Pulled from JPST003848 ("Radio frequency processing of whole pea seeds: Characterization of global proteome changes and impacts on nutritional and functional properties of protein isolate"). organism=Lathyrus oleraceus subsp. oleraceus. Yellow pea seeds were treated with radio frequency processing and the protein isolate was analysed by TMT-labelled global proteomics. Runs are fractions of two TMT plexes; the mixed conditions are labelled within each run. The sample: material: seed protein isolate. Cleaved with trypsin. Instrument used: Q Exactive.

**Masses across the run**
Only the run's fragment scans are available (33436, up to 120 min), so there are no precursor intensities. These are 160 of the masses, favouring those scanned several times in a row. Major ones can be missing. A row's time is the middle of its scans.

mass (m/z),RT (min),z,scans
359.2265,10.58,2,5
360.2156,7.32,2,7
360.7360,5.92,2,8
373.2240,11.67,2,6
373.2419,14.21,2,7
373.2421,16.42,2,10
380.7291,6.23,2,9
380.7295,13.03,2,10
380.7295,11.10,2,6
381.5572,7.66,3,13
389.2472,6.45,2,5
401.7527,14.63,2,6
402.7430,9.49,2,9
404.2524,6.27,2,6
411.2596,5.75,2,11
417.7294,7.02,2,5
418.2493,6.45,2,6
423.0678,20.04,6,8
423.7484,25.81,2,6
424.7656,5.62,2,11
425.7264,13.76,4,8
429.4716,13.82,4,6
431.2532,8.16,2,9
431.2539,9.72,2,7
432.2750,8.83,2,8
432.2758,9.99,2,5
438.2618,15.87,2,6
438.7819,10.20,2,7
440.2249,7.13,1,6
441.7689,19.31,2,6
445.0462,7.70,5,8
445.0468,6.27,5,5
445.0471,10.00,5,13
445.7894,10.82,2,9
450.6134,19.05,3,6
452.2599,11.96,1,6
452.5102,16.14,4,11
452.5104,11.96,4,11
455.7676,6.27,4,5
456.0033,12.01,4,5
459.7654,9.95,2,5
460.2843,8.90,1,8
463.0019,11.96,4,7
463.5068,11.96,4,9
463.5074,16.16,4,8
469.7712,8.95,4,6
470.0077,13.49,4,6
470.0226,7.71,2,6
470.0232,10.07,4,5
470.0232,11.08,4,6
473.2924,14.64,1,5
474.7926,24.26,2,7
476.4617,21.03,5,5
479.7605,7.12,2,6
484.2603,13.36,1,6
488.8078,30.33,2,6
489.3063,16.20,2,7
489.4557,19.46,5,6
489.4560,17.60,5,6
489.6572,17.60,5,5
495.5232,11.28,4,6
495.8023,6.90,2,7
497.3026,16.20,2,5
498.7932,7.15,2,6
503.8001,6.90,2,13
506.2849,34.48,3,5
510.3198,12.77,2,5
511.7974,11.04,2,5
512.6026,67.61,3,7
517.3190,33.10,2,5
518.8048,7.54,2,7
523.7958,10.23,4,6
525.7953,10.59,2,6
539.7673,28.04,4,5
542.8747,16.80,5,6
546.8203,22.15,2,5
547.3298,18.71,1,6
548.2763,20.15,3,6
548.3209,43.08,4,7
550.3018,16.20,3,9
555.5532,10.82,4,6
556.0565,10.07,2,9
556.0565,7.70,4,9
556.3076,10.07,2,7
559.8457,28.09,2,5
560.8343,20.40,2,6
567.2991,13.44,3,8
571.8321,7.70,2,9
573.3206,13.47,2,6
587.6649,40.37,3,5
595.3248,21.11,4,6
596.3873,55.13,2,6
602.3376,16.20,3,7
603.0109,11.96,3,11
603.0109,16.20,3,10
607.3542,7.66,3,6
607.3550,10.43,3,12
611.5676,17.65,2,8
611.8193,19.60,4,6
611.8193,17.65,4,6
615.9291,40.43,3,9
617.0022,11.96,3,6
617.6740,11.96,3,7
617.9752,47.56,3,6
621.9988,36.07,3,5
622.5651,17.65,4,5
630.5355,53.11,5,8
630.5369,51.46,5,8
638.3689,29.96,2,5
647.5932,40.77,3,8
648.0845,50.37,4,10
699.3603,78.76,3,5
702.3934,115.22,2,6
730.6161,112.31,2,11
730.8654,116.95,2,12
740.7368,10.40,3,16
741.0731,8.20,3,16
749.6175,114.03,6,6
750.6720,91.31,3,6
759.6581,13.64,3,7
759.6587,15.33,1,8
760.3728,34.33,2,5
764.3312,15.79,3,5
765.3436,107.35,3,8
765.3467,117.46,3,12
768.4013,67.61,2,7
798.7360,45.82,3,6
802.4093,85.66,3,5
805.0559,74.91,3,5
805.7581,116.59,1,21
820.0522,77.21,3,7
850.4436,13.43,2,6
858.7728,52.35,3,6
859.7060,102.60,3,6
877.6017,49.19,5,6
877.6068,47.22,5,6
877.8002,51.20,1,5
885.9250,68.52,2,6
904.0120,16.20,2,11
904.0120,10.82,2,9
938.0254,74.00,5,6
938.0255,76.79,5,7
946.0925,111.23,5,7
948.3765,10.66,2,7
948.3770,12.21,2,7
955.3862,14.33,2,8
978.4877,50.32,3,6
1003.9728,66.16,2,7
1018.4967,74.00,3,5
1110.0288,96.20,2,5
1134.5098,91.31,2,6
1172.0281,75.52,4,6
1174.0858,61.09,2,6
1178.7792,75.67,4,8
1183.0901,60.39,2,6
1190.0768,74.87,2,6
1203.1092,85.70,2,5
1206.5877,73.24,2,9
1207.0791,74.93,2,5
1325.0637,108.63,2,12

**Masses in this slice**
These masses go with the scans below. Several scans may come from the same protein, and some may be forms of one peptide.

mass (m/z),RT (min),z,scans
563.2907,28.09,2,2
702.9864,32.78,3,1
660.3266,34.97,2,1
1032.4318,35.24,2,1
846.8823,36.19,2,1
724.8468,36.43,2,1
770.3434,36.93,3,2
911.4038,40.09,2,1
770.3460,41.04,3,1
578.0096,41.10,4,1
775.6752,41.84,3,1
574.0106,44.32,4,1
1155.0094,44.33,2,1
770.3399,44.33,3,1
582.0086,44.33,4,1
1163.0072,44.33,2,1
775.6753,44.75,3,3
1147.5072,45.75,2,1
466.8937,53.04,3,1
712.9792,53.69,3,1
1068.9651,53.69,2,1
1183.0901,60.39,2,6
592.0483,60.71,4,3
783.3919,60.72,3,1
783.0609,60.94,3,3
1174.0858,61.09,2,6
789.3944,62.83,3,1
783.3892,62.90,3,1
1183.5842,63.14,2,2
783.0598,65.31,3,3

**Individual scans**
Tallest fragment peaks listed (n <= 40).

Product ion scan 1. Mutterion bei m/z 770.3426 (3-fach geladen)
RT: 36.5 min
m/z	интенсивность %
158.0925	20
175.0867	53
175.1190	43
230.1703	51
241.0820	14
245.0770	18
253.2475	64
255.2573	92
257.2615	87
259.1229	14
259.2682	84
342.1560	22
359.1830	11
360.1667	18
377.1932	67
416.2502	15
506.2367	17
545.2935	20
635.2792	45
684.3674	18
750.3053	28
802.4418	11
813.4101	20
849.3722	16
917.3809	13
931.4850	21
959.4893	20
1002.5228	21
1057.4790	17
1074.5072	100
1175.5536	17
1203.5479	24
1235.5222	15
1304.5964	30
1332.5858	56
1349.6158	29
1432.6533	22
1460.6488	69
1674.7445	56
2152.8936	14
Suggested sequence: [+229.1629]-WEREEDEEQVDEEW[+15.9949]R
Match confidence: fairly confident, 90%
Protein: Convicilin (cvc, Q9M3X6)
Peak assignments: 158.09 y_1-NH3; 175.12 y_1; 230.17 whole tag; 245.08 ED internal; 359.18 y_2-H2O; 360.17 y_2-NH3; 377.19 y_2; 416.25 b_1; 506.24 y_3; 545.29 b_2; 635.28 y_4; 684.37 b_3-NH3; 750.31 y_5; 813.41 b_4-NH3; 849.37 y_6; 1057.48 b_6-NH3; 1074.51 b_6; 1175.55 a_7; 1203.55 b_7; 1235.52 y_9; 1304.60 a_8; 1332.59 b_8; 1432.65 a_9; 1460.65 b_9; 1674.74 b_11

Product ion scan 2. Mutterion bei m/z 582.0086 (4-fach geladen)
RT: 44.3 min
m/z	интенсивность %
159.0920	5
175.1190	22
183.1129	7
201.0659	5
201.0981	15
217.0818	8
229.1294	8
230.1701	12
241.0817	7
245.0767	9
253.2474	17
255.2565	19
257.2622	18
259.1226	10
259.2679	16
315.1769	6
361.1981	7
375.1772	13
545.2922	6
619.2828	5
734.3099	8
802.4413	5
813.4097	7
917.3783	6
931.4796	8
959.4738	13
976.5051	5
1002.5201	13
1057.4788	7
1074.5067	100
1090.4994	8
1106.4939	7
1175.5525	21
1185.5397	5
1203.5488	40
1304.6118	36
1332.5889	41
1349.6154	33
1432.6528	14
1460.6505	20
Suggested sequence: unidentified

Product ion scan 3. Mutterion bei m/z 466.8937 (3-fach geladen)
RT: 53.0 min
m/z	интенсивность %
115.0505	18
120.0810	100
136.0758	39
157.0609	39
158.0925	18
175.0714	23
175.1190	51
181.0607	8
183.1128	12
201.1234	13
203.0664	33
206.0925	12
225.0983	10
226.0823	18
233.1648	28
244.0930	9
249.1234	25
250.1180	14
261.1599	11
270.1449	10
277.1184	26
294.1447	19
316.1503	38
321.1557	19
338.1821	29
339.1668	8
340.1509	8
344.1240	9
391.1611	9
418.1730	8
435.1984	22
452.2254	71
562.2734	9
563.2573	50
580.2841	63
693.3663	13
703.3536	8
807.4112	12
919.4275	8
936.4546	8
Suggested sequence: SDLFENLQNYR
Match confidence: confident, 99%
Protein: Convicilin (cvc, Q9M3X6) (or a close relative)
Peak assignments: 120.08 Imm-F; 136.08 Imm-Y; 158.09 y_1-NH3; 175.07 a_2; 175.12 y_1; 203.07 b_2; 226.08 EN-H2O internal; 233.16 LF-CO internal; 244.09 EN internal; 249.12 FE-CO internal; 261.16 LF internal; 277.12 FE internal; 316.15 b_3; 321.16 y_2-NH3; 338.18 y_2; 391.16 FEN internal; 435.20 y_3-NH3; 452.23 y_3; 562.27 y_4-H2O; 563.26 y_4-NH3; 580.28 y_4; 693.37 y_5; 807.41 y_6; 919.43 y_7-NH3; 936.45 y_7

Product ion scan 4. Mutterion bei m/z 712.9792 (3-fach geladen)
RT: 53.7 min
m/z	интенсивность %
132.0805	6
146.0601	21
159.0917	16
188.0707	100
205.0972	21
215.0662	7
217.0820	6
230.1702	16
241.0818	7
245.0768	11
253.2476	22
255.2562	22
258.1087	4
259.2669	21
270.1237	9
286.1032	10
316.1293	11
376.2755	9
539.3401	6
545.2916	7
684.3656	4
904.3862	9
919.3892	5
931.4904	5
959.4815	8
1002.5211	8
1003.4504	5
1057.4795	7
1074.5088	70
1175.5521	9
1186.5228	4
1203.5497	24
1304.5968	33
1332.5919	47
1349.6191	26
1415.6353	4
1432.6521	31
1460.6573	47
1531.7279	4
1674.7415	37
Against scan 1, the neutral mass is about 172.09 Da lighter. Recurring here: that scan's b_2, b_6, b_7, b_8, b_9 and b_11. Moved by the same mass: that scan's y_2 to 205.10 (y_1 here).
Suggested sequence: [+229.1629]-WEREEDEEQVDEEW
Match confidence: confident, 99%
Protein: Convicilin (cvc, Q9M3X6)
Peak assignments: 159.09 Imm-W; 205.10 y_1; 217.08 ED-CO internal; 230.17 whole tag; 245.08 ED internal; 258.11 EQ internal; 316.13 y_2-H2O; 545.29 b_2; 684.37 b_3-NH3; 931.49 a_5; 959.48 b_5; 1057.48 b_6-NH3; 1074.51 b_6; 1175.55 a_7; 1186.52 b_7-NH3; 1203.55 b_7; 1304.60 a_8; 1332.59 b_8; 1432.65 a_9; 1460.66 b_9; 1674.74 b_11

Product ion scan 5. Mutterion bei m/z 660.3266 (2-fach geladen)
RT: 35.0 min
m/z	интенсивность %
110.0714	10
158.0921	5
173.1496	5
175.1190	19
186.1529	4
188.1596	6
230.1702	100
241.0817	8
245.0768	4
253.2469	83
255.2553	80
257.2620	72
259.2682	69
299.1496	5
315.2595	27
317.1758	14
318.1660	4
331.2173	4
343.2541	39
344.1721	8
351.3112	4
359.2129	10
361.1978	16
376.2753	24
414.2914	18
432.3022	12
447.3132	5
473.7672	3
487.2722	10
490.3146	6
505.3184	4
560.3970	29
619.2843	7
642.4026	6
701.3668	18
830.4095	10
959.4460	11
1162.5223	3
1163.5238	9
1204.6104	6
Suggested sequence: [+229.1629]-EQVDEEWR
Match confidence: confident, 99%
Protein: Convicilin (cvc, Q9M3X6)
Peak assignments: 158.09 y_1-NH3; 175.12 y_1; 230.17 whole tag; 331.22 a_1; 344.17 y_2-NH3; 359.21 b_1; 361.20 y_2; 487.27 b_2; 619.28 y_4; 701.37 b_4; 830.41 b_5; 959.45 b_6

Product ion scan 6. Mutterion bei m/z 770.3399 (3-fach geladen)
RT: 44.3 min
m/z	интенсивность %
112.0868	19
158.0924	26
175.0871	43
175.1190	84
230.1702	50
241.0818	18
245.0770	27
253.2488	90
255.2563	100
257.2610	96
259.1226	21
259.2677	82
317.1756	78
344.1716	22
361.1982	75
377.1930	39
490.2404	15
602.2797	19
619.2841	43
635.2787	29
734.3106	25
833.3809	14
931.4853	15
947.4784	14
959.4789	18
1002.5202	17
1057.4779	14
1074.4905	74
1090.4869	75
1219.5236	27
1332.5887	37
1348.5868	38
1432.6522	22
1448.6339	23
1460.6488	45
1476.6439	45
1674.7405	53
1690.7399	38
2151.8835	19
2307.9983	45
Suggested sequence: none found

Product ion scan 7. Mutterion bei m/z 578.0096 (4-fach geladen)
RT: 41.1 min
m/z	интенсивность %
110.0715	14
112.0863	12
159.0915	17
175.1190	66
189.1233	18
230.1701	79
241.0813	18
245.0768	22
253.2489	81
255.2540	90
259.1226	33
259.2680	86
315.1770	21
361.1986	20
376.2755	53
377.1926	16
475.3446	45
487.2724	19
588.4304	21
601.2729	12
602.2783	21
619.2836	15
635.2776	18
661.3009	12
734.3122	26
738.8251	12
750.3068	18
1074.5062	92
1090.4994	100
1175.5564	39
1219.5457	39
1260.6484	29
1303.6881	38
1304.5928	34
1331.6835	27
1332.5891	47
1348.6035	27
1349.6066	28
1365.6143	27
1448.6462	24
Suggested sequence: [+229.1629]-W[+15.9949]EREEDEEQVDEEWR
Match confidence: doubtful, 20%
Not ruled out: [+229.1629]-WEREEDEEQVDEEW[+15.9949]R, doubtful, 10%
Protein: Convicilin (cvc, Q9M3X6), if the peptide is right
Peak assignments, taking the likeliest candidate: 112.09 Imm-R-NH3; 159.09 Imm-W; 175.12 y_1; 230.17 whole tag; 361.20 y_2; 601.27 y_4-H2O; 619.28 y_4; 734.31 y_5; 738.83 b_9++; 1090.50 b_6; 1219.55 b_7

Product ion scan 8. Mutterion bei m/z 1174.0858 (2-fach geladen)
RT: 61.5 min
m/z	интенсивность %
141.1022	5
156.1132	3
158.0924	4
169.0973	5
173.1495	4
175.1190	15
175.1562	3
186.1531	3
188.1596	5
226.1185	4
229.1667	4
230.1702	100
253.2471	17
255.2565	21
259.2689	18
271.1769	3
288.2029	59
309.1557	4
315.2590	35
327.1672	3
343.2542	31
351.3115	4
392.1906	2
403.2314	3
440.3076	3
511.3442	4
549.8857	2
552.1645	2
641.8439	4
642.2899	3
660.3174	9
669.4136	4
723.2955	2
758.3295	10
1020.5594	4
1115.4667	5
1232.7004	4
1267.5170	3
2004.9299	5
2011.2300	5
Suggested sequence: [+229.1629]-IPAGTTSYLVNQDD[-18.0106]EEDLR
Match confidence: doubtful, 30%
Not ruled out: [+229.1629]-LPAGTTSYLVNQDD[-18.0106]EEDLR, doubtful, 30%; [+229.1629]-IPAGTTSYLVNQDDE[-18.0106]EDLR, doubtful, 10%; [+229.1629]-IPAGTTSYLVNQDDEE[-18.0106]DLR, doubtful, 10%
Protein: Convicilin (cvc, Q9M3X6) (or a close relative)
Peak assignments, taking the likeliest candidate: 141.10 PA-CO internal; 158.09 y_1-NH3; 169.10 PA internal; 175.12 y_1; 226.12 PAG internal; 230.17 whole tag; 271.18 y_2-NH3; 288.20 y_2; 315.26 a_1; 327.17 PAGT internal; 343.25 b_1; 403.23 y_3; 440.31 b_2; 511.34 b_3; 669.41 b_5; 758.33 y_6; 1020.56 b_8; 1115.47 y_9; 1232.70 b_10; 2004.93 y_18

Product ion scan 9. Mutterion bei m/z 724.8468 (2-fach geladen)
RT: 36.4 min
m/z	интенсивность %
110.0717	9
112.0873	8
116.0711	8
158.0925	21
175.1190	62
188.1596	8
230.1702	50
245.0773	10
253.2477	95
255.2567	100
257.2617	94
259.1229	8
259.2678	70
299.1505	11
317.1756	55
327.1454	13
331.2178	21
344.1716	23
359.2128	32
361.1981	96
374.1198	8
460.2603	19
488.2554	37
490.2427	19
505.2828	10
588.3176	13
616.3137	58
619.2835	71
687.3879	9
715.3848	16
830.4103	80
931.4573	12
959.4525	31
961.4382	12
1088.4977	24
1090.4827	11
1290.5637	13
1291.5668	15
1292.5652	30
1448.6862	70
Against scan 5, the neutral mass is about 129.04 Da heavier. The peaks in common include scan 5's b_1, y_1, y_2 and y_4. Moved by the same mass: scan 5's b_2 to 616.31 (b_3 here), b_4 to 830.41 (b_5 here), b_5 to 959.45 (b_6 here), b_6 to 1088.50 (b_7 here).
Suggested sequence: [+229.1629]-EEQVDEEWR
Match confidence: confident, 99%
Protein: Convicilin (cvc, Q9M3X6)
Peak assignments: 112.09 Imm-R-NH3; 158.09 y_1-NH3; 175.12 y_1; 230.17 whole tag; 245.08 DE internal; 331.22 a_1; 344.17 y_2-NH3; 359.21 b_1; 361.20 y_2; 374.12 DEE internal; 460.26 a_2; 488.26 b_2; 490.24 y_3; 588.32 a_3; 616.31 b_3; 619.28 y_4; 687.39 a_4; 715.38 b_4; 830.41 b_5; 931.46 a_6; 959.45 b_6; 961.44 y_7; 1088.50 b_7; 1090.48 y_8; 1448.69 p

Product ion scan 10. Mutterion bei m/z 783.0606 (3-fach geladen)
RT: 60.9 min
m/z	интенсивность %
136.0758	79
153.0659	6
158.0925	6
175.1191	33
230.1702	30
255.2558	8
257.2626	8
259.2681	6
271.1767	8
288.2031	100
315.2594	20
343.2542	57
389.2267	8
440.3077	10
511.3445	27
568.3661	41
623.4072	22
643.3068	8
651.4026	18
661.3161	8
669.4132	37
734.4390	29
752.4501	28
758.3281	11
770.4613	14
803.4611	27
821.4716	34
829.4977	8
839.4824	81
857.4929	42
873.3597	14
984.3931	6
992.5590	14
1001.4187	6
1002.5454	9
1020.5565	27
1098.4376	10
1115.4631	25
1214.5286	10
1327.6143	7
Suggested sequence: [+229.1629]-IPAGTTSYLVNQDD[-18.0106]EEDLR
Match confidence: tentative, 40%
Not ruled out: [+229.1629]-LPAGTTSYLVNQDD[-18.0106]EEDLR, tentative, 40%; [+229.1629]-IPAGTTSYLVNQD[-18.0106]DEEDLR, doubtful, 5%
Protein: Convicilin (cvc, Q9M3X6) (or a close relative), if the peptide is right
Peak assignments, taking the likeliest candidate: 136.08 Imm-Y; 158.09 y_1-NH3; 175.12 y_1; 230.17 whole tag; 271.18 y_2-NH3; 288.20 y_2; 315.26 a_1; 343.25 b_1; 440.31 b_2; 511.34 b_3; 568.37 b_4; 643.31 y_5-H2O; 651.40 b_5-H2O; 661.32 y_5; 669.41 b_5; 752.45 b_6-H2O; 758.33 y_6; 770.46 b_6; 829.50 a_7; 839.48 b_7-H2O; 857.49 b_7; 873.36 y_7; 984.39 y_8-NH3; 992.56 a_8; 1001.42 y_8; 1002.55 b_8-H2O; 1020.56 b_8; 1098.44 y_9-NH3; 1115.46 y_9; 1214.53 y_10; 1327.61 y_11

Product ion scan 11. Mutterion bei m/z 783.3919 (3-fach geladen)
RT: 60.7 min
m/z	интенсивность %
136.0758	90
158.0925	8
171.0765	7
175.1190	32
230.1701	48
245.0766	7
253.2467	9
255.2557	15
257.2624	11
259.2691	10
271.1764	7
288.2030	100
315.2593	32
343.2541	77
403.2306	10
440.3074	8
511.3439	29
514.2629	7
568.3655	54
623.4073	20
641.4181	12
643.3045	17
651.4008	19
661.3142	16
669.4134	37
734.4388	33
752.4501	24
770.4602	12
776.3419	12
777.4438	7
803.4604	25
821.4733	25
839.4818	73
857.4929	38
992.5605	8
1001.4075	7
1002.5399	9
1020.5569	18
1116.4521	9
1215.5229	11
Suggested sequence: [+229.1629]-IPAGTTSYLVN[-17.0265]QDDEEDLR
Match confidence: doubtful, 15%
Not ruled out: [+229.1629]-LPAGTTSYLVN[-17.0265]QDDEEDLR, doubtful, 15%
Protein: Convicilin (cvc, Q9M3X6) (or a close relative), if the peptide is right
Peak assignments, taking the likeliest candidate: 136.08 Imm-Y; 158.09 y_1-NH3; 175.12 y_1; 230.17 whole tag; 245.08 DE internal; 271.18 y_2-NH3; 288.20 y_2; 315.26 a_1; 343.25 b_1; 403.23 y_3; 440.31 b_2; 511.34 b_3; 514.26 y_4-H2O; 568.37 b_4; 641.42 a_5; 643.30 y_5-H2O; 651.40 b_5-H2O; 661.31 y_5; 669.41 b_5; 752.45 b_6-H2O; 770.46 b_6; 776.34 y_6; 839.48 b_7-H2O; 857.49 b_7; 992.56 a_8; 1001.41 y_8-H2O; 1002.54 b_8-H2O; 1020.56 b_8; 1116.45 y_9; 1215.52 y_10

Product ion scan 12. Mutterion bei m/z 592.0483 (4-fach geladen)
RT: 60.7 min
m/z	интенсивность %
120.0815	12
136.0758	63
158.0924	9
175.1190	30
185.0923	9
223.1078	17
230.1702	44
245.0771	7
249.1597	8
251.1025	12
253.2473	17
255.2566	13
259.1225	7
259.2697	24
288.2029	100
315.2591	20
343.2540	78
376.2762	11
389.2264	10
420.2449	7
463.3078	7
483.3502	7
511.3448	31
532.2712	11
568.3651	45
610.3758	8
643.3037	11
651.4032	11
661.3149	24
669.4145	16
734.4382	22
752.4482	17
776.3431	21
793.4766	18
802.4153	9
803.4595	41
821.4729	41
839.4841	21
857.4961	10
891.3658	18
Suggested sequence: [+229.1629]-IPAGTTSYLVNQDDEEDLR
Match confidence: tentative, 50%
Not ruled out: [+229.1629]-LPAGTTSYLVNQDDEEDLR, tentative, 50%
Protein: Convicilin (cvc, Q9M3X6) (or a close relative)
Peak assignments, taking the likeliest candidate: 136.08 Imm-Y; 158.09 y_1-NH3; 175.12 y_1; 223.11 SY-CO internal; 230.17 whole tag; 245.08 DE internal; 251.10 SY internal; 288.20 y_2; 315.26 a_1; 343.25 b_1; 483.35 a_3; 511.34 b_3; 532.27 y_4; 568.37 b_4; 643.30 y_5-H2O; 651.40 b_5-H2O; 661.31 y_5; 669.41 b_5; 752.45 b_6-H2O; 776.34 y_6; 839.48 b_7-H2O; 857.50 b_7; 891.37 y_7

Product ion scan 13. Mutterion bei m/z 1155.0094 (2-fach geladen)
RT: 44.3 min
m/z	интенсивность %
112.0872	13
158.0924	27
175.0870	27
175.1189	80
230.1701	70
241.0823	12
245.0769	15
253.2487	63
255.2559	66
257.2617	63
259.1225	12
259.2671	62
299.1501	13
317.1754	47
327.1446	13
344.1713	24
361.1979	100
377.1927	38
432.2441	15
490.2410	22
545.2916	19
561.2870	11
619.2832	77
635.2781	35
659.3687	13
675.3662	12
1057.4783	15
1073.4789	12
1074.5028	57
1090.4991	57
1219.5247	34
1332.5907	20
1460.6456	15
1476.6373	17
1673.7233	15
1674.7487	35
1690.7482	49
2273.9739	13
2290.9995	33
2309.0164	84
Against scan 9, the neutral mass is about 860.33 Da heavier. The peaks in common include scan 9's y_1, y_2, y_3 and y_4. Shifted by that mass: scan 9's b_3 to 1476.64 (b_9 here), b_5 to 1690.75 (b_11 here).
Suggested sequence: [+229.1629]-W[+15.9949]EREEDEEQVDEEWR
Match confidence: leaning, 75%
Protein: Convicilin (cvc, Q9M3X6), if the peptide is right
Peak assignments: 112.09 Imm-R-NH3; 158.09 y_1-NH3; 175.12 y_1; 230.17 whole tag; 344.17 y_2-NH3; 361.20 y_2; 432.24 b_1; 490.24 y_3; 561.29 b_2; 619.28 y_4; 1073.48 b_6-NH3; 1090.50 b_6; 1476.64 b_9; 1673.72 b_11-NH3; 1690.75 b_11; 2309.02 p

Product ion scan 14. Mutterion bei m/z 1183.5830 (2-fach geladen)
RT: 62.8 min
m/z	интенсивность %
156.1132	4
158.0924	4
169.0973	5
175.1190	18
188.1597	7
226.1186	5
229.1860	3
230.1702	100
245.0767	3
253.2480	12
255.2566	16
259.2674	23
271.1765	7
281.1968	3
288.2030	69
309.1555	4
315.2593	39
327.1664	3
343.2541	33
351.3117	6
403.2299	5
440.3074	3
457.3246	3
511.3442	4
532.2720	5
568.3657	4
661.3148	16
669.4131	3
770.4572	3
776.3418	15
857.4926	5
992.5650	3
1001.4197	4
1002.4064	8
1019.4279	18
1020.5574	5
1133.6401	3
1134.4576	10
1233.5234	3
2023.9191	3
Suggested sequence: [+229.1629]-IPAGTTSYLVN[+0.9840]QDDEEDLR
Match confidence: tentative, 50%
Not ruled out: [+229.1629]-LPAGTTSYLVN[+0.9840]QDDEEDLR, tentative, 50%
Protein: Convicilin (cvc, Q9M3X6) (or a close relative)
Peak assignments, taking the likeliest candidate: 158.09 y_1-NH3; 169.10 PA internal; 175.12 y_1; 226.12 PAG internal; 230.17 whole tag; 245.08 DE internal; 271.18 y_2-NH3; 288.20 y_2; 315.26 a_1; 327.17 PAGT internal; 343.25 b_1; 403.23 y_3; 440.31 b_2; 511.34 b_3; 532.27 y_4; 568.37 b_4; 661.31 y_5; 669.41 b_5; 770.46 b_6; 776.34 y_6; 857.49 b_7; 992.57 a_8; 1001.42 y_8-H2O; 1002.41 y_8-NH3; 1019.43 y_8; 1020.56 b_8; 1133.64 b_9; 1134.46 y_9; 1233.52 y_10; 2023.92 y_18

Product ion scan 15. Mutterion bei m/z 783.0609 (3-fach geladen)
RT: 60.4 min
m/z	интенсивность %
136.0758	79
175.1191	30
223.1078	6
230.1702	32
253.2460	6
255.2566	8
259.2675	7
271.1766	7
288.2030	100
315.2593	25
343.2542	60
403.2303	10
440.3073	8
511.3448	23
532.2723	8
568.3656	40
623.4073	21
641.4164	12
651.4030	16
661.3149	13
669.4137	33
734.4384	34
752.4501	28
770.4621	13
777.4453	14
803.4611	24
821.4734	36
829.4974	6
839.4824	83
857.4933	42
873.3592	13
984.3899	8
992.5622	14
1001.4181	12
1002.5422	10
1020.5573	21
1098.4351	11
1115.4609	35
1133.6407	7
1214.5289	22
Suggested sequence: [+229.1629]-IPAGTTSYLVNQD[-18.0106]DEEDLR
Match confidence: doubtful, 30%
Not ruled out: [+229.1629]-LPAGTTSYLVNQD[-18.0106]DEEDLR, doubtful, 30%; [+229.1629]-IPAGTTSYLVNQDD[-18.0106]EEDLR, doubtful, 25%
Protein: Convicilin (cvc, Q9M3X6) (or a close relative)
Peak assignments, taking the likeliest candidate: 136.08 Imm-Y; 175.12 y_1; 230.17 whole tag; 271.18 y_2-NH3; 288.20 y_2; 315.26 a_1; 343.25 b_1; 403.23 y_3; 440.31 b_2; 511.34 b_3; 532.27 y_4; 568.37 b_4; 641.42 a_5; 651.40 b_5-H2O; 661.31 y_5; 669.41 b_5; 752.45 b_6-H2O; 770.46 b_6; 829.50 a_7; 839.48 b_7-H2O; 857.49 b_7; 873.36 y_7; 984.39 y_8-NH3; 992.56 a_8; 1001.42 y_8; 1002.54 b_8-H2O; 1020.56 b_8; 1098.44 y_9-NH3; 1115.46 y_9; 1133.64 b_9; 1214.53 y_10

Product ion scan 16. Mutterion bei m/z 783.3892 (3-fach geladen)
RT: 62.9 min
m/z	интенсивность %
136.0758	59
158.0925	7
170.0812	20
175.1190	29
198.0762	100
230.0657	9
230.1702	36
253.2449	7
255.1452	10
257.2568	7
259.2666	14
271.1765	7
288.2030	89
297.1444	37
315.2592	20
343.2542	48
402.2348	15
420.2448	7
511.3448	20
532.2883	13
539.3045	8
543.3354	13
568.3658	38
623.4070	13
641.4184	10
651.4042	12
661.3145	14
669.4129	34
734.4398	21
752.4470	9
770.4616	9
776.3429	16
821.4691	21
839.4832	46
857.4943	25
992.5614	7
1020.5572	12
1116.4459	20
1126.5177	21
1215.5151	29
Suggested sequence: [+229.1629]-IPAGTTSYLVN[-17.0265]QDDEEDLR
Match confidence: tentative, 40%
Not ruled out: [+229.1629]-IPAGTTSYLVNQ[-17.0265]DDEEDLR, doubtful, 20%; [+229.1629]-LPAGTTSYLVNQ[-17.0265]DDEEDLR, doubtful, 20%
Protein: Convicilin (cvc, Q9M3X6) (or a close relative), if the peptide is right
Peak assignments, taking the likeliest candidate: 136.08 Imm-Y; 158.09 y_1-NH3; 175.12 y_1; 230.17 whole tag; 271.18 y_2-NH3; 288.20 y_2; 315.26 a_1; 343.25 b_1; 511.34 b_3; 568.37 b_4; 641.42 a_5; 651.40 b_5-H2O; 661.31 y_5; 669.41 b_5; 752.45 b_6-H2O; 770.46 b_6; 776.34 y_6; 839.48 b_7-H2O; 857.49 b_7; 992.56 a_8; 1020.56 b_8; 1116.45 y_9; 1215.52 y_10

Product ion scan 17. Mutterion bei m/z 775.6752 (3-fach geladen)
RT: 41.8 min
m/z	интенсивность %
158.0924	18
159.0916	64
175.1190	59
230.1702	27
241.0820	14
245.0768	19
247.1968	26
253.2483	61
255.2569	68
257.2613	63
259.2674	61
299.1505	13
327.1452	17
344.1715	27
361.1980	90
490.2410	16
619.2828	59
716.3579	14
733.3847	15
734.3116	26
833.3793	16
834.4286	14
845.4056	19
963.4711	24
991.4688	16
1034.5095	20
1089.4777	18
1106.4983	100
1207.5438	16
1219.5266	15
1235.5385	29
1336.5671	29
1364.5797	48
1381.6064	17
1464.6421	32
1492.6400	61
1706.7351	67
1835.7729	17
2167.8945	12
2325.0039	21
Relative to scan 9, this peptide measures about 876.32 Da heavier. Shared peaks include scan 9's y_1, y_2, y_3 and y_4. Moved by the same mass: that scan's b_1 to 1235.54 (b_7 here), b_2 to 1364.58 (b_8 here), b_3 to 1492.64 (b_9 here), b_5 to 1706.74 (b_11 here), b_6 to 1835.77 (b_12 here).
Suggested sequence: [+229.1629]-W[+31.9898]EREEDEEQVDEEWR
Match confidence: fairly confident, 85%
Protein: Convicilin (cvc, Q9M3X6)
Peak assignments: 158.09 y_1-NH3; 159.09 Imm-W; 175.12 y_1; 230.17 whole tag; 245.08 ED internal; 344.17 y_2-NH3; 361.20 y_2; 490.24 y_3; 619.28 y_4; 716.36 b_3-NH3; 733.38 b_3; 734.31 y_5; 833.38 y_6; 845.41 b_4-NH3; 963.47 a_5; 991.47 b_5; 1089.48 b_6-NH3; 1106.50 b_6; 1207.54 a_7; 1219.53 y_9; 1235.54 b_7; 1364.58 b_8; 1464.64 a_9; 1492.64 b_9; 1706.74 b_11; 1835.77 b_12; 2325.00 p

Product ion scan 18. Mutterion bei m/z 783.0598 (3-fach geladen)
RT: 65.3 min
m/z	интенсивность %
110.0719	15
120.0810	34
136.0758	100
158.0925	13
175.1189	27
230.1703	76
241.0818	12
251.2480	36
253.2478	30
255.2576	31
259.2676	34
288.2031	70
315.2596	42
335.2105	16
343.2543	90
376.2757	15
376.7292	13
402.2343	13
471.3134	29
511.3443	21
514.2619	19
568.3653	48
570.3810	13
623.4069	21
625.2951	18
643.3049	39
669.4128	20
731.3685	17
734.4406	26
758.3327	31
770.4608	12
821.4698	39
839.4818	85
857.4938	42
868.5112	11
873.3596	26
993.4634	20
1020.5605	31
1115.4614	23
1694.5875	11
Suggested sequence: [+229.1629]-IPAGTTSYLVNQDDEED[-18.0106]LR
Match confidence: doubtful, 35%
Not ruled out: [+229.1629]-LPAGTTSYLVNQDDEED[-18.0106]LR, doubtful, 35%; [+229.1629]-IPAGTTSYLVNQDDEE[-18.0106]DLR, doubtful, 15%
Protein: Convicilin (cvc, Q9M3X6) (or a close relative)
Peak assignments, taking the likeliest candidate: 136.08 Imm-Y; 158.09 y_1-NH3; 175.12 y_1; 230.17 whole tag; 288.20 y_2; 315.26 a_1; 343.25 b_1; 511.34 b_3; 514.26 y_4; 568.37 b_4; 625.30 y_5-H2O; 643.30 y_5; 669.41 b_5; 758.33 y_6; 770.46 b_6; 839.48 b_7-H2O; 857.49 b_7; 873.36 y_7; 1020.56 b_8; 1115.46 y_9

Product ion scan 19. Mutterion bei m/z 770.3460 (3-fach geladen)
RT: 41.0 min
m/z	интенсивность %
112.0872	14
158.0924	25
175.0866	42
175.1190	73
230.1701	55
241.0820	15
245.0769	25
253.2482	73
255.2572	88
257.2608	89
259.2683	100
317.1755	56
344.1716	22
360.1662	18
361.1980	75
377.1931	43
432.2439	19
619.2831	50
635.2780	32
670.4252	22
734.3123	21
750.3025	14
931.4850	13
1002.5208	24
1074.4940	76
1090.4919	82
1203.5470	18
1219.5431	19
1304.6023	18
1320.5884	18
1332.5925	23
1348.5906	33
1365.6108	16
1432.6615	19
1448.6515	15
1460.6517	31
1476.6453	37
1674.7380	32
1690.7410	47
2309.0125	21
Against scan 17, the neutral mass is about 15.99 Da lighter. Recurring here: scan 17's y_1, y_2, y_4 and y_5. Moved by the same mass: scan 17's b_6 to 1090.49, b_7 to 1219.54, b_8 to 1348.59, b_9 to 1476.65, b_11 to 1690.74.
Suggested sequence: [+229.1629]-W[+15.9949]EREEDEEQVDEEWR
Match confidence: leaning, 65%
Not ruled out: [+229.1629]-WEREEDEEQVDEEW[+15.9949]R, doubtful, 5%
Protein: Convicilin (cvc, Q9M3X6), if the peptide is right
Peak assignments, taking the likeliest candidate: 112.09 Imm-R-NH3; 158.09 y_1-NH3; 175.12 y_1; 230.17 whole tag; 344.17 y_2-NH3; 361.20 y_2; 432.24 b_1; 619.28 y_4; 734.31 y_5; 1090.49 b_6; 1219.54 b_7; 1320.59 a_8; 1348.59 b_8; 1448.65 a_9; 1476.65 b_9; 1690.74 b_11; 2309.01 p

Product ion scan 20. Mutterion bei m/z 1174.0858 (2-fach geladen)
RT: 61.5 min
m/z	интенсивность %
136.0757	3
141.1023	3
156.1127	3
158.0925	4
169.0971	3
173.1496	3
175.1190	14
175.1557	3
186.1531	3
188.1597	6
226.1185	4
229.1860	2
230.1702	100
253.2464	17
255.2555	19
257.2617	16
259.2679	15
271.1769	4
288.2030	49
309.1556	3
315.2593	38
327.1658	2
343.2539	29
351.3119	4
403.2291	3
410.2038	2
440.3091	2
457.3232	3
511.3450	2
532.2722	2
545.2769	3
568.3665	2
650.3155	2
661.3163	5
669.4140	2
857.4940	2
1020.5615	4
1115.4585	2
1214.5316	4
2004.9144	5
Suggested sequence: [+229.1629]-IPAGTTSYLVNQD[-18.0106]DEEDLR
Match confidence: doubtful, 30%
Not ruled out: [+229.1629]-LPAGTTSYLVNQD[-18.0106]DEEDLR, doubtful, 30%; [+229.1629]-IPAGTTSYLVNQDD[-18.0106]EEDLR, doubtful, 25%
Protein: Convicilin (cvc, Q9M3X6) (or a close relative)
Peak assignments, taking the likeliest candidate: 136.08 Imm-Y; 141.10 PA-CO internal; 158.09 y_1-NH3; 169.10 PA internal; 175.12 y_1; 226.12 PAG internal; 230.17 whole tag; 271.18 y_2-NH3; 288.20 y_2; 315.26 a_1; 327.17 PAGT internal; 343.25 b_1; 403.23 y_3; 440.31 b_2; 511.35 b_3; 532.27 y_4; 568.37 b_4; 661.32 y_5; 669.41 b_5; 857.49 b_7; 1020.56 b_8; 1115.46 y_9; 1214.53 y_10; 2004.91 y_18

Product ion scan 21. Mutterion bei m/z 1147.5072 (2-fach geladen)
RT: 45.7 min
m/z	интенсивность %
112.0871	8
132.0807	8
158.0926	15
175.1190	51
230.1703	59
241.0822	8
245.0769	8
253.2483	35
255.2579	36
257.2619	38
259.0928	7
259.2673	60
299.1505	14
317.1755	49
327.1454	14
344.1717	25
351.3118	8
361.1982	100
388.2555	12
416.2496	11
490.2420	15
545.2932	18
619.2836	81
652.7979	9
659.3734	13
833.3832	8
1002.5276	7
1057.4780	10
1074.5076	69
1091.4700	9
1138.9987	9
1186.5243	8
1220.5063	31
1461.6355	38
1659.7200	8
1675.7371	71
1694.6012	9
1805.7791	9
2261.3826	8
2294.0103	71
Compared with scan 1, the neutral mass is about 15.01 Da lighter. Shared peaks include scan 1's b_1, b_2, b_6 and y_1. Moved by the same mass: that scan's y_9 to 1220.51.
Suggested sequence: [+229.1629]-WEREEDEEQ[+0.9840]VDEEWR
Match confidence: confident, 98%
Protein: Convicilin (cvc, Q9M3X6)
Peak assignments: 112.09 Imm-R-NH3; 158.09 y_1-NH3; 175.12 y_1; 230.17 whole tag; 241.08 EE-H2O internal; 245.08 ED internal; 259.09 EE internal; 344.17 y_2-NH3; 361.20 y_2; 388.26 a_1; 416.25 b_1; 490.24 y_3; 545.29 b_2; 619.28 y_4; 833.38 y_6; 1057.48 b_6-NH3; 1074.51 b_6; 1091.47 y_8; 1139.00 p-NH3++; 1186.52 b_7-NH3; 1220.51 y_9; 1461.64 b_9; 1675.74 b_11; 2294.01 p

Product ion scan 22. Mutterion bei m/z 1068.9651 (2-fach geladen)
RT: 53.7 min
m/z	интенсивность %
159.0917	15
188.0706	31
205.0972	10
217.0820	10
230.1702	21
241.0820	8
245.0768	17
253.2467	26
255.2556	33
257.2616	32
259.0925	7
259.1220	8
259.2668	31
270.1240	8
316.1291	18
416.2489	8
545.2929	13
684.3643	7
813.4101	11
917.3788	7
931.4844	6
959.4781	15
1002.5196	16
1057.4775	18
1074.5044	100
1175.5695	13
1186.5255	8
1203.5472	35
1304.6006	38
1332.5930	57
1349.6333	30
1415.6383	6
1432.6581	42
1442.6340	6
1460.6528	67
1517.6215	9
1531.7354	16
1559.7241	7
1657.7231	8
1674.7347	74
Same neutral mass as scan 4, in a different charge state and at about the same time. Recurring here: that scan's b_2, b_5, b_6, b_7, b_8, b_9, b_11 and y_1.
Suggested sequence: [+229.1629]-WEREEDEEQVDEEW
Match confidence: confident, 99%
Protein: Convicilin (cvc, Q9M3X6)
Peak assignments: 159.09 Imm-W; 205.10 y_1; 217.08 ED-CO internal; 230.17 whole tag; 241.08 EE-H2O internal; 245.08 ED internal; 259.09 EE internal; 316.13 y_2-H2O; 416.25 b_1; 545.29 b_2; 684.36 b_3-NH3; 813.41 b_4-NH3; 931.48 a_5; 959.48 b_5; 1057.48 b_6-NH3; 1074.50 b_6; 1186.53 b_7-NH3; 1203.55 b_7; 1304.60 a_8; 1332.59 b_8; 1432.66 a_9; 1442.63 b_9-H2O; 1460.65 b_9; 1559.72 b_10; 1657.72 b_11-NH3; 1674.73 b_11

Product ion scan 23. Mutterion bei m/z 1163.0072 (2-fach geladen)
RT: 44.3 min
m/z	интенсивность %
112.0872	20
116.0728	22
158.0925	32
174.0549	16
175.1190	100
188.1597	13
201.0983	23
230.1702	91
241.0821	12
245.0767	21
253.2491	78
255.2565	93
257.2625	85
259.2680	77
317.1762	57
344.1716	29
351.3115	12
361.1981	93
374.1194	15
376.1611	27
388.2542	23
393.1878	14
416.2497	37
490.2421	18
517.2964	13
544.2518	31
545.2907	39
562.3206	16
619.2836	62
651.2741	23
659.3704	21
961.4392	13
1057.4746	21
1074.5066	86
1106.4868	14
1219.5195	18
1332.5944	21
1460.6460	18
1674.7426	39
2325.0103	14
Suggested sequence: [+229.1629]-WEREEDEEQVDEEW[+31.9898]R
Match confidence: tentative, 40%
Protein: Convicilin (cvc, Q9M3X6), if the peptide is right
Peak assignments: 112.09 Imm-R-NH3; 158.09 y_1-NH3; 175.12 y_1; 230.17 whole tag; 374.12 EED internal; 376.16 y_2-NH3; 388.25 a_1; 393.19 y_2; 416.25 b_1; 517.30 a_2; 545.29 b_2; 651.27 y_4; 1057.47 b_6-NH3; 1074.51 b_6; 1332.59 b_8; 1460.65 b_9; 1674.74 b_11; 2325.01 p

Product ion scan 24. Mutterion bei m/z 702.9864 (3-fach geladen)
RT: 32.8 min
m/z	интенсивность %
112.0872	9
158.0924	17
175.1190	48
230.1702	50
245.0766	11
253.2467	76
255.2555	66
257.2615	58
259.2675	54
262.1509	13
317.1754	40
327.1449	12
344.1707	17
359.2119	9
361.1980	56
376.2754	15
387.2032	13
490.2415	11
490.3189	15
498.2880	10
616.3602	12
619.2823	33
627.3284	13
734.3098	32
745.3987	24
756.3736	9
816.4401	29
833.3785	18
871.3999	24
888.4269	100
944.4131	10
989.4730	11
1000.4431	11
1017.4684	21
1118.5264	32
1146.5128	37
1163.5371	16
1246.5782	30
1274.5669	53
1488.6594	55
Relative to scan 9, the neutral mass is about 658.26 Da heavier. The peaks in common include that scan's b_1, y_1, y_2, y_3 and y_4. Moved by the same mass: scan 9's b_2 to 1146.51 (b_7 here), b_3 to 1274.57 (b_8 here), b_5 to 1488.66 (b_10 here).
Suggested sequence: [+229.1629]-EREEDEEQVDEEWR
Match confidence: confident, 99%
Protein: Convicilin (cvc, Q9M3X6)
Peak assignments: 112.09 Imm-R-NH3; 158.09 y_1-NH3; 175.12 y_1; 230.17 whole tag; 245.08 ED internal; 344.17 y_2-NH3; 359.21 b_1; 361.20 y_2; 387.20 b_4++; 490.24 y_3; 498.29 b_2-NH3; 616.36 a_3; 619.28 y_4; 627.33 b_3-NH3; 734.31 y_5; 756.37 b_4-NH3; 833.38 y_6; 871.40 b_5-NH3; 888.43 b_5; 944.41 y_7-NH3; 989.47 a_6; 1000.44 b_6-NH3; 1017.47 b_6; 1146.51 b_7; 1246.58 a_8; 1274.57 b_8; 1488.66 b_10

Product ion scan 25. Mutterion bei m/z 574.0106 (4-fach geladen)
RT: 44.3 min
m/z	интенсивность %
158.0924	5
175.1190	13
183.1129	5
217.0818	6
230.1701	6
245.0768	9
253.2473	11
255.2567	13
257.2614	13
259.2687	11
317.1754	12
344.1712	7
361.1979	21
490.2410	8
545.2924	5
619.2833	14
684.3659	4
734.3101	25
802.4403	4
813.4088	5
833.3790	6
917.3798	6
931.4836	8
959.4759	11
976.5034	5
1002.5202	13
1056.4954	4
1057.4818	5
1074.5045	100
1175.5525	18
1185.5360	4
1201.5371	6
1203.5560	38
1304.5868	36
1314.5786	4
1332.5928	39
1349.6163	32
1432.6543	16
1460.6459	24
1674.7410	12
Relative to scan 21, the neutral mass is about 0.99 Da lighter. The peaks in common include scan 21's b_2, b_6, y_1, y_2, y_3, y_4 and y_6. Moved by the same mass: scan 21's b_9 to 1460.65, b_11 to 1674.74.
Suggested sequence: [+229.1629]-WEREEDEEQVDEEWR
Match confidence: confident, 99%
Protein: Convicilin (cvc, Q9M3X6)
Peak assignments: 158.09 y_1-NH3; 175.12 y_1; 217.08 ED-CO internal; 230.17 whole tag; 245.08 ED internal; 344.17 y_2-NH3; 361.20 y_2; 490.24 y_3; 545.29 b_2; 619.28 y_4; 684.37 b_3-NH3; 734.31 y_5; 813.41 b_4-NH3; 833.38 y_6; 931.48 a_5; 959.48 b_5; 1056.50 b_6-H2O; 1057.48 b_6-NH3; 1074.50 b_6; 1175.55 a_7; 1185.54 b_7-H2O; 1203.56 b_7; 1304.59 a_8; 1314.58 b_8-H2O; 1332.59 b_8; 1432.65 a_9; 1460.65 b_9; 1674.74 b_11

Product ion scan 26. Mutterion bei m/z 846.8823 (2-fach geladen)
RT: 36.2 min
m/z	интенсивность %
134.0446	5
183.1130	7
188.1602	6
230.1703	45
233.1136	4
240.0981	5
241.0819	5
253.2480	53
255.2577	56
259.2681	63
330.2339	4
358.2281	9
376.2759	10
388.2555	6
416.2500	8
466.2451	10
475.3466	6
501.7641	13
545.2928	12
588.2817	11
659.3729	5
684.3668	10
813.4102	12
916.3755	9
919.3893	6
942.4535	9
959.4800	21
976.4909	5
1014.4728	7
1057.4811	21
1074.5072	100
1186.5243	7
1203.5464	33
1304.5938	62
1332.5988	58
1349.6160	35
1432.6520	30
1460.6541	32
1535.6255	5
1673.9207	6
Compared with scan 22, this peptide measures about 444.17 Da lighter. Shared peaks include scan 22's b_1, b_2, b_5, b_6, b_7, b_8 and b_9.
Suggested sequence: [+229.1629]-WEREEDEEQVD
Match confidence: confident, 99%
Protein: Convicilin (cvc, Q9M3X6)
Peak assignments: 134.04 y_1; 230.17 whole tag; 233.11 y_2; 388.26 a_1; 416.25 b_1; 545.29 b_2; 684.37 b_3-NH3; 813.41 b_4-NH3; 942.45 b_5-NH3; 959.48 b_5; 1057.48 b_6-NH3; 1074.51 b_6; 1186.52 b_7-NH3; 1203.55 b_7; 1304.59 a_8; 1332.60 b_8; 1432.65 a_9; 1460.65 b_9

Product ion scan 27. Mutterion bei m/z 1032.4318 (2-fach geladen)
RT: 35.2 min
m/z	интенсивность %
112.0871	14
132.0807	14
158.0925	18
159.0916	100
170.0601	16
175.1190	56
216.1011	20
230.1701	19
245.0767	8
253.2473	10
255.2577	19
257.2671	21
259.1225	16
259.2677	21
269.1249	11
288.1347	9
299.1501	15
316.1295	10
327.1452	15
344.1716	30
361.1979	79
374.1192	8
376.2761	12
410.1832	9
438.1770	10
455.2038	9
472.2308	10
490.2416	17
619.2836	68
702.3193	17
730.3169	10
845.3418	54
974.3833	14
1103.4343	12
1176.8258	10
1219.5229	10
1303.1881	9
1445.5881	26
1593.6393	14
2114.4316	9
Against scan 25, this peptide measures about 229.16 Da lighter. The peaks in common include scan 25's y_1, y_2, y_3 and y_4. Moved by the same mass: scan 25's b_2 to 316.13, b_5 to 730.32, b_6 to 845.34, b_7 to 974.38, b_8 to 1103.43.
Suggested sequence: WEREEDEEQVDEEWR
Match confidence: confident, 99%
Protein: Convicilin (cvc, Q9M3X6)
Peak assignments: 112.09 Imm-R-NH3; 158.09 y_1-NH3; 159.09 Imm-W; 175.12 y_1; 245.08 ED internal; 288.13 a_2; 316.13 b_2; 344.17 y_2-NH3; 361.20 y_2; 374.12 EED internal; 455.20 b_3-NH3; 472.23 b_3; 490.24 y_3; 619.28 y_4; 702.32 a_5; 730.32 b_5; 845.34 b_6; 974.38 b_7; 1103.43 b_8; 1219.52 y_9; 1445.59 b_11

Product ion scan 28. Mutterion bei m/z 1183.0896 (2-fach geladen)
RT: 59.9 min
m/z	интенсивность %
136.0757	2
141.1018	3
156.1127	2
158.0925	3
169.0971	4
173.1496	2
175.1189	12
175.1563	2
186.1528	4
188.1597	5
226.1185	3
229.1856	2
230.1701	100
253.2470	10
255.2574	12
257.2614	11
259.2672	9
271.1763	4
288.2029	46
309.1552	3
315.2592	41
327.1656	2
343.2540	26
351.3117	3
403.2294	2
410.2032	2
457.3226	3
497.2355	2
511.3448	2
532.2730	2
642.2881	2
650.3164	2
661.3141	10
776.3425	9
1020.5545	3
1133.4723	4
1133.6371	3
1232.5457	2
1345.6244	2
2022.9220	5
Suggested sequence: [+229.1629]-IPAGTTSYLVNQDDEEDLR
Match confidence: tentative, 50%
Not ruled out: [+229.1629]-LPAGTTSYLVNQDDEEDLR, tentative, 50%
Protein: Convicilin (cvc, Q9M3X6) (or a close relative)
Peak assignments, taking the likeliest candidate: 136.08 Imm-Y; 141.10 PA-CO internal; 158.09 y_1-NH3; 169.10 PA internal; 175.12 y_1; 226.12 PAG internal; 230.17 whole tag; 271.18 y_2-NH3; 288.20 y_2; 315.26 a_1; 327.17 PAGT internal; 343.25 b_1; 403.23 y_3; 511.34 b_3; 532.27 y_4; 661.31 y_5; 776.34 y_6; 1020.55 b_8; 1133.47 y_9; 1133.64 b_9; 1232.55 y_10; 1345.62 y_11; 2022.92 y_18

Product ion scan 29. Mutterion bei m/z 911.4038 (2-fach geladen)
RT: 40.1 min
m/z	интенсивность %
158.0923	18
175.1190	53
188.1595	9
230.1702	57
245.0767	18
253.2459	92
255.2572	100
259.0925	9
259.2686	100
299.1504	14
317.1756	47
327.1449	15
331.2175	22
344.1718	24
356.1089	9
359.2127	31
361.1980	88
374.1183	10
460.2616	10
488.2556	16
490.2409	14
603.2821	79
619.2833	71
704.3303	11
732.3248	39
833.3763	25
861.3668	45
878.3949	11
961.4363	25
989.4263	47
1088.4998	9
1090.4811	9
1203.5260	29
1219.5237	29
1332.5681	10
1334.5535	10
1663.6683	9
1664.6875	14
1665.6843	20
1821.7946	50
Against scan 27, the neutral mass is about 242.06 Da lighter. The peaks in common include that scan's y_1, y_2, y_3, y_4 and y_9. Moved by the same mass: scan 27's b_5 to 488.26 (b_2 here), b_6 to 603.28 (b_3 here), b_7 to 732.32 (b_4 here), b_8 to 861.37 (b_5 here), b_11 to 1203.53 (b_8 here).
Suggested sequence: [+229.1629]-EEDEEQVDEEWR
Match confidence: confident, 99%
Protein: Convicilin (cvc, Q9M3X6)
Peak assignments: 158.09 y_1-NH3; 175.12 y_1; 230.17 whole tag; 245.08 ED internal; 259.09 EE internal; 331.22 a_1; 344.17 y_2-NH3; 356.11 EDE-H2O internal; 359.21 b_1; 361.20 y_2; 374.12 EDE internal; 460.26 a_2; 488.26 b_2; 490.24 y_3; 603.28 b_3; 619.28 y_4; 704.33 a_4; 732.32 b_4; 833.38 y_6; 861.37 b_5; 961.44 y_7; 989.43 b_6; 1088.50 b_7; 1090.48 y_8; 1203.53 b_8; 1219.52 y_9; 1332.57 b_9; 1334.55 y_10; 1821.79 p

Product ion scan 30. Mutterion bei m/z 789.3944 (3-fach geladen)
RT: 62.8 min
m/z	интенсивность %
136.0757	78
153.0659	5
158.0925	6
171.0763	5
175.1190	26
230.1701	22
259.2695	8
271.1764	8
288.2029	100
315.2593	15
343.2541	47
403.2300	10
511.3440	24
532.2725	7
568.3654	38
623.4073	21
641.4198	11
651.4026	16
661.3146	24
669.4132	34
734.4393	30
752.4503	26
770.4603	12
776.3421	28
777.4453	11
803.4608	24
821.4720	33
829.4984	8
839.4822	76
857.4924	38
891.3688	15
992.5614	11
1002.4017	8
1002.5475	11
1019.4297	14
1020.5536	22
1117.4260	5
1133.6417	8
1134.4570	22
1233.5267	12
Suggested sequence: [+229.1629]-IPAGTTSYLVN[+0.9840]QDDEEDLR
Match confidence: tentative, 50%
Not ruled out: [+229.1629]-LPAGTTSYLVN[+0.9840]QDDEEDLR, tentative, 50%
Protein: Convicilin (cvc, Q9M3X6) (or a close relative)
Peak assignments, taking the likeliest candidate: 136.08 Imm-Y; 158.09 y_1-NH3; 175.12 y_1; 230.17 whole tag; 271.18 y_2-NH3; 288.20 y_2; 315.26 a_1; 343.25 b_1; 403.23 y_3; 511.34 b_3; 532.27 y_4; 568.37 b_4; 641.42 a_5; 651.40 b_5-H2O; 661.31 y_5; 669.41 b_5; 752.45 b_6-H2O; 770.46 b_6; 776.34 y_6; 829.50 a_7; 839.48 b_7-H2O; 857.49 b_7; 891.37 y_7; 992.56 a_8; 1002.40 y_8-NH3; 1002.55 b_8-H2O; 1019.43 y_8; 1020.55 b_8; 1117.43 y_9-NH3; 1133.64 b_9; 1134.46 y_9; 1233.53 y_10

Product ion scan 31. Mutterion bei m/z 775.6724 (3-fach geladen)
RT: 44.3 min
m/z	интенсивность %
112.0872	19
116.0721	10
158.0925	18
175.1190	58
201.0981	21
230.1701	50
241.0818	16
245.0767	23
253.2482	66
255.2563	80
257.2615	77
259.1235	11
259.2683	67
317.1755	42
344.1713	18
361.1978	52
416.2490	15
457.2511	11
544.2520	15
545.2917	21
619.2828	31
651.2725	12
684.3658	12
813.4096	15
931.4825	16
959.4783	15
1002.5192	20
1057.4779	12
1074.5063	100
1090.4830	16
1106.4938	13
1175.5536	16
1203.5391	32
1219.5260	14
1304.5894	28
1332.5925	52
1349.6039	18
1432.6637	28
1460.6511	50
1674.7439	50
Suggested sequence: none found

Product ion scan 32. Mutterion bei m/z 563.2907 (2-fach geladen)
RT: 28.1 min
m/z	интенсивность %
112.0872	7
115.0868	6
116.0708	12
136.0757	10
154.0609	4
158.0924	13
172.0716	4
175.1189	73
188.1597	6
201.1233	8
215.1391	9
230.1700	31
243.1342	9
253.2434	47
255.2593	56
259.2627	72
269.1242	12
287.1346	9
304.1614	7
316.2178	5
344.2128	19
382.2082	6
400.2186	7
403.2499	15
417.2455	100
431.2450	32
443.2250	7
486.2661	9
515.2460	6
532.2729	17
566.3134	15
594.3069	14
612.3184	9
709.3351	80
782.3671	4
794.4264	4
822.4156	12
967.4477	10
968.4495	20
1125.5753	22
Suggested sequence: [+229.1629]-NSYN[+0.9840]LER
Match confidence: confident, 99%
Protein: Convicilin (cvc, Q9M3X6) (or a close relative)
Peak assignments: 112.09 Imm-R-NH3; 136.08 Imm-Y; 158.09 y_1-NH3; 175.12 y_1; 215.14 LE-CO internal; 230.17 whole tag; 243.13 LE internal; 287.13 y_2-NH3; 304.16 y_2; 316.22 a_1; 344.21 b_1; 400.22 y_3-NH3; 403.25 a_2; 417.25 y_3; 431.25 b_2; 515.25 y_4-NH3; 532.27 y_4; 566.31 a_3; 594.31 b_3; 709.34 b_4; 782.37 y_6; 794.43 a_5; 822.42 b_5; 1125.58 p

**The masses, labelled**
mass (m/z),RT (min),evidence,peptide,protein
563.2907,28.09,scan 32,[+229.1629]-NSYN[+0.9840]LER,cvc (or a close relative)
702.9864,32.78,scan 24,[+229.1629]-EREEDEEQVDEEWR,cvc
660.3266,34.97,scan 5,[+229.1629]-EQVDEEWR,cvc
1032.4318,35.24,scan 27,WEREEDEEQVDEEWR,cvc
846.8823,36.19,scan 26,[+229.1629]-WEREEDEEQVD,cvc
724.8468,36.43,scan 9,[+229.1629]-EEQVDEEWR,cvc
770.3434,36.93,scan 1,[+229.1629]-WEREEDEEQVDEEW[+15.9949]R,cvc
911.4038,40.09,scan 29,[+229.1629]-EEDEEQVDEEWR,cvc
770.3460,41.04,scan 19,[+229.1629]-W[+15.9949]EREEDEEQVDEEWR (uncertain),"cvc, if the peptide is right"
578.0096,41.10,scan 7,[+229.1629]-W[+15.9949]EREEDEEQVDEEWR (only a guess),"cvc, if the peptide is right"
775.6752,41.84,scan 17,[+229.1629]-W[+31.9898]EREEDEEQVDEEWR,cvc
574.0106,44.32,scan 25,[+229.1629]-WEREEDEEQVDEEWR,cvc
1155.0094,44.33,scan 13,[+229.1629]-W[+15.9949]EREEDEEQVDEEWR (uncertain),"cvc, if the peptide is right"
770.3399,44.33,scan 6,unassigned,-
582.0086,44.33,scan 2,unassigned,-
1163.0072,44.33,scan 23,[+229.1629]-WEREEDEEQVDEEW[+31.9898]R (only a guess),"cvc, if the peptide is right"
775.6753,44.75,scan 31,unassigned,-
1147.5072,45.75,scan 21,[+229.1629]-WEREEDEEQ[+0.9840]VDEEWR,cvc
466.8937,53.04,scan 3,SDLFENLQNYR,cvc (or a close relative)
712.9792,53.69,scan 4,[+229.1629]-WEREEDEEQVDEEW,cvc
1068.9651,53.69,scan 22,[+229.1629]-WEREEDEEQVDEEW,cvc
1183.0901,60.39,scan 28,[+229.1629]-IPAGTTSYLVNQDDEEDLR (I or L uncertain),cvc (or a close relative)
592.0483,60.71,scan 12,[+229.1629]-IPAGTTSYLVNQDDEEDLR (I or L uncertain),cvc (or a close relative)
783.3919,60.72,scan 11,[+229.1629]-IPAGTTSYLVN[-17.0265]QDDEEDLR (only a guess),"cvc (or a close relative), if the peptide is right"
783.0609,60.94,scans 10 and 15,[+229.1629]-IPAGTTSYLVNQDD[-18.0106]EEDLR (only a guess),"cvc (or a close relative), if the peptide is right"
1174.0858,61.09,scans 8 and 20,[+229.1629]-IPAGTTSYLVNQDD[-18.0106]EEDLR (site uncertain),cvc (or a close relative)
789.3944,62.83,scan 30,[+229.1629]-IPAGTTSYLVN[+0.9840]QDDEEDLR (I or L uncertain),cvc (or a close relative)
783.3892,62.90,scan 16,[+229.1629]-IPAGTTSYLVN[-17.0265]QDDEEDLR (only a guess),"cvc (or a close relative), if the peptide is right"
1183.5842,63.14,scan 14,[+229.1629]-IPAGTTSYLVN[+0.9840]QDDEEDLR (I or L uncertain),cvc (or a close relative)
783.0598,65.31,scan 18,[+229.1629]-IPAGTTSYLVNQDDEED[-18.0106]LR (site uncertain),cvc (or a close relative)

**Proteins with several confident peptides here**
- Scans 1, 3, 4, 5, 8, 9, 12, 14, 15, 17, 18, 20, 21, 22, 24, 25, 26, 27, 28, 29, 30 and 32: 10 peptides of Convicilin (cvc, Q9M3X6). These scans cover residues 142-156, 231-241, 282-288 and 294-312 of its 613 residues. 3 of the peptides could also come from a close relative. Scans 7, 10, 11, 13, 16, 19 and 23 may belong here too.